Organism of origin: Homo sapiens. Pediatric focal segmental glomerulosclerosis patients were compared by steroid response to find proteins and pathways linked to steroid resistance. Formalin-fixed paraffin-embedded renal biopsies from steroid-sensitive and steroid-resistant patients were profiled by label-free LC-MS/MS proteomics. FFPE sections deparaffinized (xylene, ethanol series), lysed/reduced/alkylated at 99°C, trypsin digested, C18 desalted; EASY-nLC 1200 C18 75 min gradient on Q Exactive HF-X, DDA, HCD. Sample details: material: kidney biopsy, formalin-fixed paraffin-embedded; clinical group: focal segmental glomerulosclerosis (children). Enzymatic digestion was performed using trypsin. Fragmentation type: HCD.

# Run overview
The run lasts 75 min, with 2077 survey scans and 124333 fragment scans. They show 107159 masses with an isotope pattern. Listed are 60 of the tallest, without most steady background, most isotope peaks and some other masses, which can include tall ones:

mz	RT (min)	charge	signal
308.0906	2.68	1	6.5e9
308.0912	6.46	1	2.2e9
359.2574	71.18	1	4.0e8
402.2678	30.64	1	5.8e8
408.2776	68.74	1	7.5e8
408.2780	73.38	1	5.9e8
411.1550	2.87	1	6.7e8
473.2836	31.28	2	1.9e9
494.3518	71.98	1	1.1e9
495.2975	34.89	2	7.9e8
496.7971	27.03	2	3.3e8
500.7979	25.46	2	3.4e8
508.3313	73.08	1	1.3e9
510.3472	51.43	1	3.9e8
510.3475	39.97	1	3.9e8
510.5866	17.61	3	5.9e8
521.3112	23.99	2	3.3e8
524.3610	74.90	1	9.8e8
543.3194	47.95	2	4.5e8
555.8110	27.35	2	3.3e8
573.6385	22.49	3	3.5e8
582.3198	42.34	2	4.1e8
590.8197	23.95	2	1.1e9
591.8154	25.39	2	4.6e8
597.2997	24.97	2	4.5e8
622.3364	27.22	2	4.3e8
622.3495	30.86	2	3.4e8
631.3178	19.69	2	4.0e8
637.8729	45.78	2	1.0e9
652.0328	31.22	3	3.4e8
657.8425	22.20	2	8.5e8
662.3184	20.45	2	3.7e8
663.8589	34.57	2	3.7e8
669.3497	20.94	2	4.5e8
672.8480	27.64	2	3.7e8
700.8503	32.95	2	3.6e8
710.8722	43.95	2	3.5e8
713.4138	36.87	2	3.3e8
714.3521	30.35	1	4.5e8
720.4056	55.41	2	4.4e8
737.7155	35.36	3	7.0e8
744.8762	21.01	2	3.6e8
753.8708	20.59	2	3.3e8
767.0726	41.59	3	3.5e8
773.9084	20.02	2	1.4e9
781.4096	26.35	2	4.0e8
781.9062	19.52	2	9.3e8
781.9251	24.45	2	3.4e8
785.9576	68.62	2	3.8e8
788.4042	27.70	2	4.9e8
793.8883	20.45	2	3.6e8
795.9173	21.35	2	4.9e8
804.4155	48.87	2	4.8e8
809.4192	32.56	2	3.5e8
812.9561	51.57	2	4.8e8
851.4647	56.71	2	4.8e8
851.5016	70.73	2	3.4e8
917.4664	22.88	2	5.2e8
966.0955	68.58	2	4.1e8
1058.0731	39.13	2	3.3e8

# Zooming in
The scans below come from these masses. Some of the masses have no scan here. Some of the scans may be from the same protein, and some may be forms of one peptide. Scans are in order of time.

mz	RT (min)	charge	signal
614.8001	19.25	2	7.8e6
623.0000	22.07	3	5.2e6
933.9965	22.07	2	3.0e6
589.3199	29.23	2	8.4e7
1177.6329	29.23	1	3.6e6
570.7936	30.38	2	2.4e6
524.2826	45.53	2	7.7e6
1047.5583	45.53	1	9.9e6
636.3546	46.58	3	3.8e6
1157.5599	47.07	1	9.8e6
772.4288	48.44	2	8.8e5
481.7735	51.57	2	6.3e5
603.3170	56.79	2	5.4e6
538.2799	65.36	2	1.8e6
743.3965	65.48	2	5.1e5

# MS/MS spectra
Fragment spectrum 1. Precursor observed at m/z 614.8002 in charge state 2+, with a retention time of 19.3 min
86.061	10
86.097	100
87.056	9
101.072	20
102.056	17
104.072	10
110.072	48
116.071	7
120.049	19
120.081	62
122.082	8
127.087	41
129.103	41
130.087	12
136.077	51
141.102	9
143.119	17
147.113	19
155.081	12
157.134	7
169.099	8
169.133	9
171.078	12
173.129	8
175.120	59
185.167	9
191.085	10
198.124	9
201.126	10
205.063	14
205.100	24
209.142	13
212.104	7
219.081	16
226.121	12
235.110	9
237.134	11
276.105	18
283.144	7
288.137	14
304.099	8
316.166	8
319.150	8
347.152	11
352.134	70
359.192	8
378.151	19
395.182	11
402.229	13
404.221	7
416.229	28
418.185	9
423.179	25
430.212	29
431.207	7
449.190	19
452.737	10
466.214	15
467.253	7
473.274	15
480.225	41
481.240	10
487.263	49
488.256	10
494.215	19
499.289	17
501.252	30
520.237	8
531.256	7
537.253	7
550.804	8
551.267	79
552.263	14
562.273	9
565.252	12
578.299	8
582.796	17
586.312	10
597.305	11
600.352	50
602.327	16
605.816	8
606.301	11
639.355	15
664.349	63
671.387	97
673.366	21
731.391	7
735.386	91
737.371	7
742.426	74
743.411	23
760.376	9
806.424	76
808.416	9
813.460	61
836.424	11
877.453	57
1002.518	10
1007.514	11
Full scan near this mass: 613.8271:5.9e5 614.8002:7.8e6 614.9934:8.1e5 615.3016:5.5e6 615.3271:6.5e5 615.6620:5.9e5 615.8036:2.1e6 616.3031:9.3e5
Assignment: FGM(ox)AAALAGTM(ox)R
Certainty: 99%
Source protein: Very long-chain specific acyl-CoA dehydrogenase, mitochondrial (ACADVL, P49748)
Explained peaks: y1 = 175.120, y4 = 480.225, y5 = 551.267, y6 = 664.349, y7 = 735.386, y8 = 806.424, y9 = 877.453, b2 = 205.100, b3 = 352.134, b4 = 423.179, b5 = 494.215, b6 = 565.252, y4-CH4SO = 416.229, y5-CH4SO = 487.263, y6-CH4SO = 600.352, y7-CH4SO = 671.387, y7-H2O++ = 359.192, y8-CH4SO = 742.426, y9-CH4SO = 813.460, b3-CH4SO = 288.137, b5-CH4SO = 430.212, b6-CH4SO = 501.252, a5 = 466.214, a6 = 537.253, parent-CH4SO++ = 582.796, GM(ox)A internal = 276.105, imm. L/I = 86.097, imm. F = 120.081

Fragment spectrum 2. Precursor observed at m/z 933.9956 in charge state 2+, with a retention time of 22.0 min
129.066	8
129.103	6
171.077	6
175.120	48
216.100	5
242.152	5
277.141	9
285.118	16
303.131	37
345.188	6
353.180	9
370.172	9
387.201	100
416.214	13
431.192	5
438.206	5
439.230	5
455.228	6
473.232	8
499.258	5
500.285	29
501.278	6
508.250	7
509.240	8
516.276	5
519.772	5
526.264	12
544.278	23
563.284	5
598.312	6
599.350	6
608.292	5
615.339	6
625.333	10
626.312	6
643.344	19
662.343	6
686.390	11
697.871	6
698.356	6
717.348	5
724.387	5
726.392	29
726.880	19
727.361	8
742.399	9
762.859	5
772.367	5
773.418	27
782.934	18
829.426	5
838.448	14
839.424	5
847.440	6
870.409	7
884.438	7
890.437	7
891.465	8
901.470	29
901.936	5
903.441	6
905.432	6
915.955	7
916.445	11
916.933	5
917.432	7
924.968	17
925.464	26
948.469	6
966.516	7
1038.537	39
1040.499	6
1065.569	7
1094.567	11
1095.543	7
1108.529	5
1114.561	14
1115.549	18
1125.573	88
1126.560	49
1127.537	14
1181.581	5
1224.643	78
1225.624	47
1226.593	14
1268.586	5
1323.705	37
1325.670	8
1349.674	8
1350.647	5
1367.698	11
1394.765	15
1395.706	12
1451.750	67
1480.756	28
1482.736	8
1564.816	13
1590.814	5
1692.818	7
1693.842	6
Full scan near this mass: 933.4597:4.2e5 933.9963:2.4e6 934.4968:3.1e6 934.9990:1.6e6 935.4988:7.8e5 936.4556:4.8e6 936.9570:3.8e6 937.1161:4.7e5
Assignment: SSQIGAVVSHQSSVIPDR
Certainty: 99%
Source protein: Pyridoxine-5'-phosphate oxidase (PNPO, Q9NVS9)
Explained peaks: y1 = 175.120, y3 = 387.201, y4 = 500.285, y5 = 599.350, y6 = 686.390, y7 = 773.418, y8 = 901.470, y9 = 1038.537, y9++ = 519.772, y10 = 1125.573, y10++ = 563.284, y11 = 1224.643, y12 = 1323.705, y12++ = 662.343, y13 = 1394.765, y13++ = 697.871, y14 = 1451.750, y14++ = 726.392, y15 = 1564.816, y15++ = 782.934, b3 = 303.131, b4 = 416.214, b5 = 473.232, b6 = 544.278, b7 = 643.344, b8 = 742.399, b9 = 829.426, b10 = 966.516, b11 = 1094.567, b12 = 1181.581, b14 = 1367.698, b15 = 1480.756, y3-NH3 = 370.172, y8-NH3 = 884.438, y10-NH3 = 1108.529, y16-NH3++ = 838.448, b3-H2O = 285.118, b5-H2O = 455.228, b6-H2O = 526.264, b7-H2O = 625.333, b7-NH3 = 626.312, b8-H2O = 724.387, b14-H2O = 1349.674, b14-NH3 = 1350.647, parent-H2O++ = 924.968, parent-NH3++ = 925.464, GA internal = 129.066, SQ internal = 216.100, QI internal = 242.152

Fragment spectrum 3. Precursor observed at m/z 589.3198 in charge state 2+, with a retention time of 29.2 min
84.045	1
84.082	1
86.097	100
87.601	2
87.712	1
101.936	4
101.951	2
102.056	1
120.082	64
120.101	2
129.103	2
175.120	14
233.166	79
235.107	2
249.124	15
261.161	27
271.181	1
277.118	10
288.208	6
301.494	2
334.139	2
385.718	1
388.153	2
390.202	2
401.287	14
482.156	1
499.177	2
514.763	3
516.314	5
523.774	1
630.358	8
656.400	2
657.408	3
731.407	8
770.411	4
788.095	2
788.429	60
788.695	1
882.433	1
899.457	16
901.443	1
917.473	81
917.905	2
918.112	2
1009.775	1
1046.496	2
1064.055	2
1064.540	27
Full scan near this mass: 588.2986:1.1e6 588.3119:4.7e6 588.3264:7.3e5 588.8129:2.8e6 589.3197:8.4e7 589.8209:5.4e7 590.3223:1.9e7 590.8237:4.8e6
Assignment: IFEGTNDILR
Certainty: 99%
Source protein: Very long-chain specific acyl-CoA dehydrogenase, mitochondrial (ACADVL, P49748)
Explained peaks: y1 = 175.120, y2 = 288.208, y3 = 401.287, y4 = 516.314, y5 = 630.358, y6 = 731.407, y7 = 788.429, y8 = 917.473, y9 = 1064.540, b2 = 261.161, b3 = 390.202, y2-NH3 = 271.181, y7-H2O = 770.411, y8-H2O = 899.457, y9-H2O++ = 523.774, a2 = 233.166, FE-CO internal = 249.124, FE internal = 277.118, FEG internal = 334.139, imm. E-H2O = 84.045, imm. L/I = 86.097, imm. E = 102.056, imm. F = 120.082

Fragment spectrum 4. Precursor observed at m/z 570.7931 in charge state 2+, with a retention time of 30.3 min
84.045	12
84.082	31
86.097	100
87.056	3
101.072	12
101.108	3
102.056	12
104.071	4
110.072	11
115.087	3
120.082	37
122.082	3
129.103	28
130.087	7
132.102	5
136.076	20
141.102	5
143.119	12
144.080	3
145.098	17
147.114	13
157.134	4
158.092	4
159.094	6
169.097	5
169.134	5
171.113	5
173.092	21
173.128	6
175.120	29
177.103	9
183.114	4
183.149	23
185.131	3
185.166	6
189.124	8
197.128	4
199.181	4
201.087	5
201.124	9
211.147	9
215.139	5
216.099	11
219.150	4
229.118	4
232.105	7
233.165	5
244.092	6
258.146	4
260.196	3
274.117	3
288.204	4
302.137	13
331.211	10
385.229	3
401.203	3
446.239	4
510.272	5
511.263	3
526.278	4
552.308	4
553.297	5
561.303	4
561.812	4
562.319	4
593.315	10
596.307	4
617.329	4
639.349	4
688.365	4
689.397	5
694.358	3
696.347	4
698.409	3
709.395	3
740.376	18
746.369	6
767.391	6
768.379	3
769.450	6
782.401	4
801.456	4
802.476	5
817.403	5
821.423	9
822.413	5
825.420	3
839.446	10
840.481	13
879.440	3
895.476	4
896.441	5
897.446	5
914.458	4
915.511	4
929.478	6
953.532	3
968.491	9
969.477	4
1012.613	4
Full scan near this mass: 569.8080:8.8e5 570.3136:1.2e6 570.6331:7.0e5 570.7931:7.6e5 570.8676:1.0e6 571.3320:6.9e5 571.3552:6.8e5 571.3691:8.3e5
Assignment: TAEVFFDGVR
Certainty: 99%
Source protein: Very long-chain specific acyl-CoA dehydrogenase, mitochondrial (ACADVL, P49748)
Explained peaks: y1 = 175.120, y3 = 331.211, y4 = 446.239, y5 = 593.315, y6 = 740.376, y7 = 839.446, y8 = 968.491, b2 = 173.092, b3 = 302.137, b4 = 401.203, y1-NH3 = 158.092, y7-NH3 = 822.413, y9-H2O++ = 511.263, a2 = 145.098, imm. E-H2O = 84.045, imm. E = 102.056, imm. F = 120.082

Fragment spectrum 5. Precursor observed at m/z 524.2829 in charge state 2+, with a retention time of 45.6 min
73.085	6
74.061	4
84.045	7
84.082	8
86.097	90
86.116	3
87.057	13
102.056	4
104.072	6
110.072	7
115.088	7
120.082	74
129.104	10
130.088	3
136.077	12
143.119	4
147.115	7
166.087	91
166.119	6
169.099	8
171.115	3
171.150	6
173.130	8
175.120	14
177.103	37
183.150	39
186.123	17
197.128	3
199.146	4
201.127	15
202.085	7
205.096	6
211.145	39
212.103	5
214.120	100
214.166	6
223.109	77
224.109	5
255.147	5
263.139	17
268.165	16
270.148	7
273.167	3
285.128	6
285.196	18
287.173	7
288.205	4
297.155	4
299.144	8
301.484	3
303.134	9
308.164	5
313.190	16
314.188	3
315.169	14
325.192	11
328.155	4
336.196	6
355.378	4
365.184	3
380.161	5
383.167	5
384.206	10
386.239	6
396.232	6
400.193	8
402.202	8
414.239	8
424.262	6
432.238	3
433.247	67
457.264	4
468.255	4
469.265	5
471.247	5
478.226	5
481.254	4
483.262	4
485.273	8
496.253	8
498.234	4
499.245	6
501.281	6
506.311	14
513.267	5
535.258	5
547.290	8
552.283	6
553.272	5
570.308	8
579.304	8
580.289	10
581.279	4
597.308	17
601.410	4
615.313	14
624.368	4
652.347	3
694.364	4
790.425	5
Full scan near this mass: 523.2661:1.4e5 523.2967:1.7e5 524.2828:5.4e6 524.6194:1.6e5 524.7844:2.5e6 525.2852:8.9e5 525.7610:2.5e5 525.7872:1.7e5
Assignment: GGVVTSNPLGF
Certainty: 99%
Source protein: Very long-chain specific acyl-CoA dehydrogenase, mitochondrial (ACADVL, P49748)
Explained peaks: y1 = 166.087, y2 = 223.109, y3 = 336.196, y4 = 433.247, y5 = 547.290, b3 = 214.120, b4 = 313.190, b5 = 414.239, b7 = 615.313, y2-H2O = 205.096, b6-H2O = 483.262, b7-H2O = 597.308, a2 = 87.057, a3 = 186.123, a4 = 285.196, a5 = 386.239, LG-CO internal = 143.119, LG internal = 171.115, VV-CO internal = 171.150, PL-CO internal = 183.150, VV internal = 199.146, SN internal = 202.085, PL internal = 211.145, NP internal = 212.103, PLG internal = 268.165, TSN internal = 303.134, VTSN internal = 402.202, imm. T = 74.061, imm. L/I = 86.097, imm. F = 120.082

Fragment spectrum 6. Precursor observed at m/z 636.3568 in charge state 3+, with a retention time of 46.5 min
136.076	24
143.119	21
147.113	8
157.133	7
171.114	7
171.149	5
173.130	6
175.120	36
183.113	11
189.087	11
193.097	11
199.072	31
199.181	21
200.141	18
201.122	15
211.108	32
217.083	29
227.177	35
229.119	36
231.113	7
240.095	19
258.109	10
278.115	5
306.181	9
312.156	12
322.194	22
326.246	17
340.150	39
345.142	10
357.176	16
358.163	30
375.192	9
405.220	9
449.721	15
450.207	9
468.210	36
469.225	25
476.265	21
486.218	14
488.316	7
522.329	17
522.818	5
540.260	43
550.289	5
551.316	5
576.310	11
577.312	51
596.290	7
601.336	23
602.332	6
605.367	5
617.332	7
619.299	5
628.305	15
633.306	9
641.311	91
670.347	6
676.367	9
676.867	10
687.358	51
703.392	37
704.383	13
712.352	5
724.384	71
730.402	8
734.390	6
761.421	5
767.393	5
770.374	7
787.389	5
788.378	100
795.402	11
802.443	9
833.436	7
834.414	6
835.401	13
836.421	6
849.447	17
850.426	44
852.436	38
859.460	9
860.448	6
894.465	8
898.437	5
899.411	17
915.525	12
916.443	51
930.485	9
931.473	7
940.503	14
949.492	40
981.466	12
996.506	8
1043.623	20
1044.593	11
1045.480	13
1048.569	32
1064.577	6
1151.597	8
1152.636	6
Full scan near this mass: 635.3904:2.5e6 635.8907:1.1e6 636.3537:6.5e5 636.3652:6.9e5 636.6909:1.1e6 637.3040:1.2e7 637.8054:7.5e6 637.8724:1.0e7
Assignment: AGLGSGLSLSGLVH(cam)PELSR
Certainty: 40%
Source protein: Very long-chain specific acyl-CoA dehydrogenase, mitochondrial (ACADVL, P49748), if the peptide is right
Explained peaks: y1 = 175.120, y5 = 601.336, y6 = 795.402, y7 = 894.465, y9 = 1064.577, y10 = 1151.597, y10++ = 576.310, y12++ = 676.367, y14++ = 761.421, y16++ = 833.436, y13-NH3++ = 724.384, y12++ isotope = 676.867

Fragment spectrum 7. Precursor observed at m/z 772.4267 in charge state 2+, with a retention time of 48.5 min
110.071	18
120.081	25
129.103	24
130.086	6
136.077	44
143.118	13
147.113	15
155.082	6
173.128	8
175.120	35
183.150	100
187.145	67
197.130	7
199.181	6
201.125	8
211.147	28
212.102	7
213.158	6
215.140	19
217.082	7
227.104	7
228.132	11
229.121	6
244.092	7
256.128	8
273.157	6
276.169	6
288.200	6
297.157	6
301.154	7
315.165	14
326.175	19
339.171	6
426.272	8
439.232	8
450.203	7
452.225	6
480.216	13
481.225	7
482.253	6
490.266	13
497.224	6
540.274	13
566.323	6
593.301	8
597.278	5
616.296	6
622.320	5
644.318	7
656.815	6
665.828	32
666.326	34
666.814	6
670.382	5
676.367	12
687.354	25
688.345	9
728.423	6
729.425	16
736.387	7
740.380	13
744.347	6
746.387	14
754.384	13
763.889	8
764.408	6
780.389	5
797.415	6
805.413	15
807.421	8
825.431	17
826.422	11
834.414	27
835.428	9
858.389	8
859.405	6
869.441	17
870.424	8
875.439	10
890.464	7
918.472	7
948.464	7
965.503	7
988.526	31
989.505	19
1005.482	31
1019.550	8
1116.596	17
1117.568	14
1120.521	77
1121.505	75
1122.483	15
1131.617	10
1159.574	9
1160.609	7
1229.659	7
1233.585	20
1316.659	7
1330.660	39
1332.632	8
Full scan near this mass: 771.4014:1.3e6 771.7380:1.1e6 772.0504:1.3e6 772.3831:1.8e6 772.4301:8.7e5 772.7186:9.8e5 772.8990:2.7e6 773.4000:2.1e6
Assignment: INSLQLEVEELTR
Certainty: 90%
Source protein: Isoform 3 of Protein RUFY3 (RUFY3, Q7L099-3) (or a close relative)
Explained peaks: y1 = 175.120, y2 = 276.169, y7 = 875.439, y8 = 988.526, y9 = 1116.596, y10 = 1229.659, b2 = 228.132, b3 = 315.165, b3-H2O = 297.157

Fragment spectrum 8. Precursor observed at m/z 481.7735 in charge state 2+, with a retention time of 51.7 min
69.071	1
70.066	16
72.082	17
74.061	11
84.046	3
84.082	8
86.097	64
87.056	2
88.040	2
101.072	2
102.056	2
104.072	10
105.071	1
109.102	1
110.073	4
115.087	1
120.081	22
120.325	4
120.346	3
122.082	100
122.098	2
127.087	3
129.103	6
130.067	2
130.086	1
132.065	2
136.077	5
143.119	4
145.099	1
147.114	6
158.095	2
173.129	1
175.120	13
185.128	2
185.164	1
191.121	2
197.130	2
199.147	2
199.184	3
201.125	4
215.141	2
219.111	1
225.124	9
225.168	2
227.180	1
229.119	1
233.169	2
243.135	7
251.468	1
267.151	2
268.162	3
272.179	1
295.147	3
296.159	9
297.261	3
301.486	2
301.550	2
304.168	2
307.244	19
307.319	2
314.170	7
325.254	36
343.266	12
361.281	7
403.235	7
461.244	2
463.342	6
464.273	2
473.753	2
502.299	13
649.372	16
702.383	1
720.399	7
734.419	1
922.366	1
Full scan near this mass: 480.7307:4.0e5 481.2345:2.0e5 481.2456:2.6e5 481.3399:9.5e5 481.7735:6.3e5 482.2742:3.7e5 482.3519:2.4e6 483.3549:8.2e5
Assignment: (fo)-ITAFVVER
Certainty: 90%
Source protein: Very long-chain specific acyl-CoA dehydrogenase, mitochondrial (ACADVL, P49748)
Explained peaks: y1 = 175.120, y2 = 304.168, y3 = 403.235, y4 = 502.299, y5 = 649.372, y6 = 720.399, b2 = 243.135, b3 = 314.170, b4 = 461.244, y1-NH3 = 158.095, y6-H2O = 702.383, b2-H2O = 225.124, b3-H2O = 296.159, a2 = 215.141, imm. V = 72.082, imm. T = 74.061, imm. E-H2O = 84.046, imm. L/I = 86.097, imm. E = 102.056, imm. F = 120.081

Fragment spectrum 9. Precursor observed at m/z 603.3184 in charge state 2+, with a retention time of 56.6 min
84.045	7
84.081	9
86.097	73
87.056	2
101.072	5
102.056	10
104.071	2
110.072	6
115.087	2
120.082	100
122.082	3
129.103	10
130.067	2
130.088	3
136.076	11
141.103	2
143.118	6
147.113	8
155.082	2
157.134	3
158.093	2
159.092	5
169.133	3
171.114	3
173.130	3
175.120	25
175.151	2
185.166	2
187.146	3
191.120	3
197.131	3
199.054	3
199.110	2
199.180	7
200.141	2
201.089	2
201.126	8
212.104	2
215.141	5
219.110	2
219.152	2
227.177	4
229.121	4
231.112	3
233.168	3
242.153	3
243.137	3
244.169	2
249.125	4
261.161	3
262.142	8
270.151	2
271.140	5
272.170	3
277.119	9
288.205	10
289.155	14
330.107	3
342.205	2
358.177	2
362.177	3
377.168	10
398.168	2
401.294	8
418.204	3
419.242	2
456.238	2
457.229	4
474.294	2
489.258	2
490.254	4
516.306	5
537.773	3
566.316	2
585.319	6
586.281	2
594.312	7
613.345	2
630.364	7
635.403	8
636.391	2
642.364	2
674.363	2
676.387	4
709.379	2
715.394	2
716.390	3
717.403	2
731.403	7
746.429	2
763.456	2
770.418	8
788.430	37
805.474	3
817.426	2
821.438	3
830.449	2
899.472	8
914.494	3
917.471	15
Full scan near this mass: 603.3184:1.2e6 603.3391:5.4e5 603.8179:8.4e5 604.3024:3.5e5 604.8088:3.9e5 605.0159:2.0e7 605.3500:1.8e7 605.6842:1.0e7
Against scan 3, this peptide measures about 28.00 Da heavier. Shared peaks include that scan's y1, y2, y3, y4, y5, y6, y7 and y8. Shifted by that mass: scan 3's b2 to 289.155, b3 to 418.204.
Assignment: (fo)-IFEGTNDILR
Certainty: 85%
Source protein: Very long-chain specific acyl-CoA dehydrogenase, mitochondrial (ACADVL, P49748)
Explained peaks: y1 = 175.120, y2 = 288.205, y3 = 401.294, y4 = 516.306, y5 = 630.364, y6 = 731.403, y7 = 788.430, y8 = 917.471, b2 = 289.155, b3 = 418.204, y1-NH3 = 158.093, y7-H2O = 770.418, y8-H2O = 899.472, b2-H2O = 271.140, a2 = 261.161, parent-H2O++ = 594.312, IL-CO internal = 199.180, DI-CO internal = 201.126, IL internal = 227.177, DI internal = 229.121, FE-CO internal = 249.125, FE internal = 277.119, DIL internal = 342.205, imm. E-H2O = 84.045, imm. L/I = 86.097, imm. N = 87.056, imm. E = 102.056, imm. F = 120.082

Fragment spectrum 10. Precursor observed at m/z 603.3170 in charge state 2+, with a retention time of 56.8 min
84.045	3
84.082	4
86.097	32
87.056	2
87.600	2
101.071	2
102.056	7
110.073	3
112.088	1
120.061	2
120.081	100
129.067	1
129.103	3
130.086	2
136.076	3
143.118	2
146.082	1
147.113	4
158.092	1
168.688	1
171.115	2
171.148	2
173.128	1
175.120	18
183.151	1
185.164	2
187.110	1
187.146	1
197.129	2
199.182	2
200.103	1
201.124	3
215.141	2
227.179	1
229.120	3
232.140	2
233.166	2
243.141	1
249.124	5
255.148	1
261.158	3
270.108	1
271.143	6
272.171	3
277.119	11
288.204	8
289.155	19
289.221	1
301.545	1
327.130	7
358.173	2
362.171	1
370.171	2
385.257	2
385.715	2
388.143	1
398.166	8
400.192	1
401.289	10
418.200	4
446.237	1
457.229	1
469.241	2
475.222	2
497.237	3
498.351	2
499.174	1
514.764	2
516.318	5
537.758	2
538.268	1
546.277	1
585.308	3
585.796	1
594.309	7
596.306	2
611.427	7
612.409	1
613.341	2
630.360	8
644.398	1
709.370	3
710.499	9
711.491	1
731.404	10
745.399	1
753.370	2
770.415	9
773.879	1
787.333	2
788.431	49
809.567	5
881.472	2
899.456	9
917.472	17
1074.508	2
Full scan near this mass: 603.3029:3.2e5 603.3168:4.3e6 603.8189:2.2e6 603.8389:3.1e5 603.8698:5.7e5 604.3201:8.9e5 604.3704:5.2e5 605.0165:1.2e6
Same precursor as scan 9 and at about the same time. Shared peaks include that scan's y1, y2, y3, y4, y5, y6, y7 and y8.
Assignment: (fo)-IFEGTNDILR
Certainty: 80%
Source protein: Very long-chain specific acyl-CoA dehydrogenase, mitochondrial (ACADVL, P49748), if the peptide is right
Explained peaks: y1 = 175.120, y2 = 288.204, y3 = 401.289, y4 = 516.318, y5 = 630.360, y6 = 731.404, y7 = 788.431, y8 = 917.472, b2 = 289.155, b3 = 418.200, b4 = 475.222, y1-NH3 = 158.092, y5-NH3 = 613.341, y7-H2O = 770.415, y7-H2O++ = 385.715, y8-H2O = 899.456, b2-H2O = 271.143, b3-H2O = 400.192, b7-H2O = 787.333, a2 = 261.158, parent-H2O++ = 594.309, DI-CO internal = 201.124, DI internal = 229.120, FE-CO internal = 249.124, FE internal = 277.119, imm. E-H2O = 84.045, imm. L/I = 86.097, imm. N = 87.056, imm. E = 102.056, imm. R-NH3 = 112.088, imm. F = 120.081

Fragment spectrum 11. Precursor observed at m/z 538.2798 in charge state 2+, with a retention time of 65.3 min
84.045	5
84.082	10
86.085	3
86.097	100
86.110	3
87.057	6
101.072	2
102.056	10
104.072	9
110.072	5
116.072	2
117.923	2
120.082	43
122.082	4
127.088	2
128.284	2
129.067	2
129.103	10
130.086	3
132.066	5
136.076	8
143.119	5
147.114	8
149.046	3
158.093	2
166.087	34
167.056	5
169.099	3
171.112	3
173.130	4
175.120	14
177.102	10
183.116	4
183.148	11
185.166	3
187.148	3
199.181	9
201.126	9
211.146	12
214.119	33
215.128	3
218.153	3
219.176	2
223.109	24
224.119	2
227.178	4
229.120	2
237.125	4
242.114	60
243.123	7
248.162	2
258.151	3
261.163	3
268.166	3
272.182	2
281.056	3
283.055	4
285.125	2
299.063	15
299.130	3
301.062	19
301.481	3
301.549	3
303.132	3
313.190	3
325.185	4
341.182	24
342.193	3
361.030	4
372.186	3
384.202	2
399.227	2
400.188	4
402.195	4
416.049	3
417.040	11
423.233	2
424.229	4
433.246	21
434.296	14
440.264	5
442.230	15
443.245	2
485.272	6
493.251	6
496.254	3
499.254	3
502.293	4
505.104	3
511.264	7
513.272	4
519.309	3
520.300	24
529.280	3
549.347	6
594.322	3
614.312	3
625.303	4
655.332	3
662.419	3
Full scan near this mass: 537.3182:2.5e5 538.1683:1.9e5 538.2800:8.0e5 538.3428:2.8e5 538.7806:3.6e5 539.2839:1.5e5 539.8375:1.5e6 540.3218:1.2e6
Against scan 5, the neutral mass is about 27.99 Da heavier. Shared peaks include that scan's y1, y2 and y4. Moved by the same mass: scan 5's b3 to 242.114, b4 to 341.182, b5 to 442.230.
Assignment: (fo)-GGVVTSNPLGF
Certainty: 90%
Source protein: Very long-chain specific acyl-CoA dehydrogenase, mitochondrial (ACADVL, P49748)
Explained peaks: y1 = 166.087, y2 = 223.109, y4 = 433.246, b3 = 242.114, b4 = 341.182, b5 = 442.230, a3 = 214.119, a4 = 313.190, LG-CO internal = 143.119, LG internal = 171.112, VT-CO internal = 173.130, PL-CO internal = 183.148, VT internal = 201.126, PL internal = 211.146, PLG internal = 268.166, TSN internal = 303.132, imm. L/I = 86.097, imm. N = 87.057, imm. F = 120.082

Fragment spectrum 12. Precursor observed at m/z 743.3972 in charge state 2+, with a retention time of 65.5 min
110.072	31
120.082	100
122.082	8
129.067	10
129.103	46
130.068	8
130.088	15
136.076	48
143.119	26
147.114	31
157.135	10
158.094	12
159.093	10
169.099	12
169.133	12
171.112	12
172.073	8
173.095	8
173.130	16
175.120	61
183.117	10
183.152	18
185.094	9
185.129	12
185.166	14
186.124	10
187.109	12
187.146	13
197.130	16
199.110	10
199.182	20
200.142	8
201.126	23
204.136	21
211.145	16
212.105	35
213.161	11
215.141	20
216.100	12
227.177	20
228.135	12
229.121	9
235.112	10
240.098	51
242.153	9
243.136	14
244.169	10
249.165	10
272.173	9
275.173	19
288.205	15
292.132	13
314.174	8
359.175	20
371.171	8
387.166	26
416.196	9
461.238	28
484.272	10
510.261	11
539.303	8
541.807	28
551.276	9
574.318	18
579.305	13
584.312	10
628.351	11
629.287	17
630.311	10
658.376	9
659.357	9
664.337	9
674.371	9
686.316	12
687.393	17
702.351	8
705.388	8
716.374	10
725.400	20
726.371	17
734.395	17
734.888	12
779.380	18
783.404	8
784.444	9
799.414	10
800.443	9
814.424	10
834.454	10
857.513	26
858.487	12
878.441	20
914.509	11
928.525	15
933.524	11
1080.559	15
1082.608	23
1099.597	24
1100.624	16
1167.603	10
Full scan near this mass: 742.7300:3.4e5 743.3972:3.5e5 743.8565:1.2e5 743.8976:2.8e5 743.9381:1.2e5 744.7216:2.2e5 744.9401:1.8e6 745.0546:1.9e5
Assignment: (fo)-NPFGNAGLLLGEAGK
Certainty: 90%
Source protein: Very long-chain specific acyl-CoA dehydrogenase, mitochondrial (ACADVL, P49748)
Explained peaks: y1 = 147.114, y2 = 204.136, y3 = 275.173, y5 = 461.238, y6 = 574.318, y7 = 687.393, y9 = 857.513, y12 = 1099.597, b2 = 240.098, b3 = 387.166, y1-H2O = 129.103, y1-NH3 = 130.088, y2-H2O = 186.124, y2-NH3 = 187.109, a2 = 212.105, a3 = 359.175, parent-H2O++ = 734.395, parent-NH3++ = 734.888, AGL internal = 242.153, PFGN internal = 416.196, imm. F = 120.082

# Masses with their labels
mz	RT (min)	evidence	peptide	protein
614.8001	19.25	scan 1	FGM(ox)AAALAGTM(ox)R	ACADVL
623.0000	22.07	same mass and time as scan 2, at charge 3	SSQIGAVVSHQSSVIPDR	PNPO
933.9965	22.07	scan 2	SSQIGAVVSHQSSVIPDR	PNPO
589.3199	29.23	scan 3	IFEGTNDILR	ACADVL
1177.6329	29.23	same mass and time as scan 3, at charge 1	IFEGTNDILR	ACADVL
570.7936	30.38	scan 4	TAEVFFDGVR	ACADVL
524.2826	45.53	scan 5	GGVVTSNPLGF	ACADVL
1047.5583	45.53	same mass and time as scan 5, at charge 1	GGVVTSNPLGF	ACADVL
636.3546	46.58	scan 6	AGLGSGLSLSGLVH(cam)PELSR (only a guess)	ACADVL, if the peptide is right
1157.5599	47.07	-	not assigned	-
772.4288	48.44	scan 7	INSLQLEVEELTR	RUFY3 (or a close relative)
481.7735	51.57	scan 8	(fo)-ITAFVVER	ACADVL
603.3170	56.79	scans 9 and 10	(fo)-IFEGTNDILR	ACADVL
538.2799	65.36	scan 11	(fo)-GGVVTSNPLGF	ACADVL
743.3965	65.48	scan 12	(fo)-NPFGNAGLLLGEAGK	ACADVL

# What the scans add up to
- Scans 1, 3, 4, 5, 8, 9, 11 and 12: 6 peptides of Very long-chain specific acyl-CoA dehydrogenase, mitochondrial (ACADVL, P49748). These scans cover residues 279-286, 307-316, 342-353, 460-469, 493-507 and 645-655 of its 655 residues. Scans 6 and 10 may belong here too.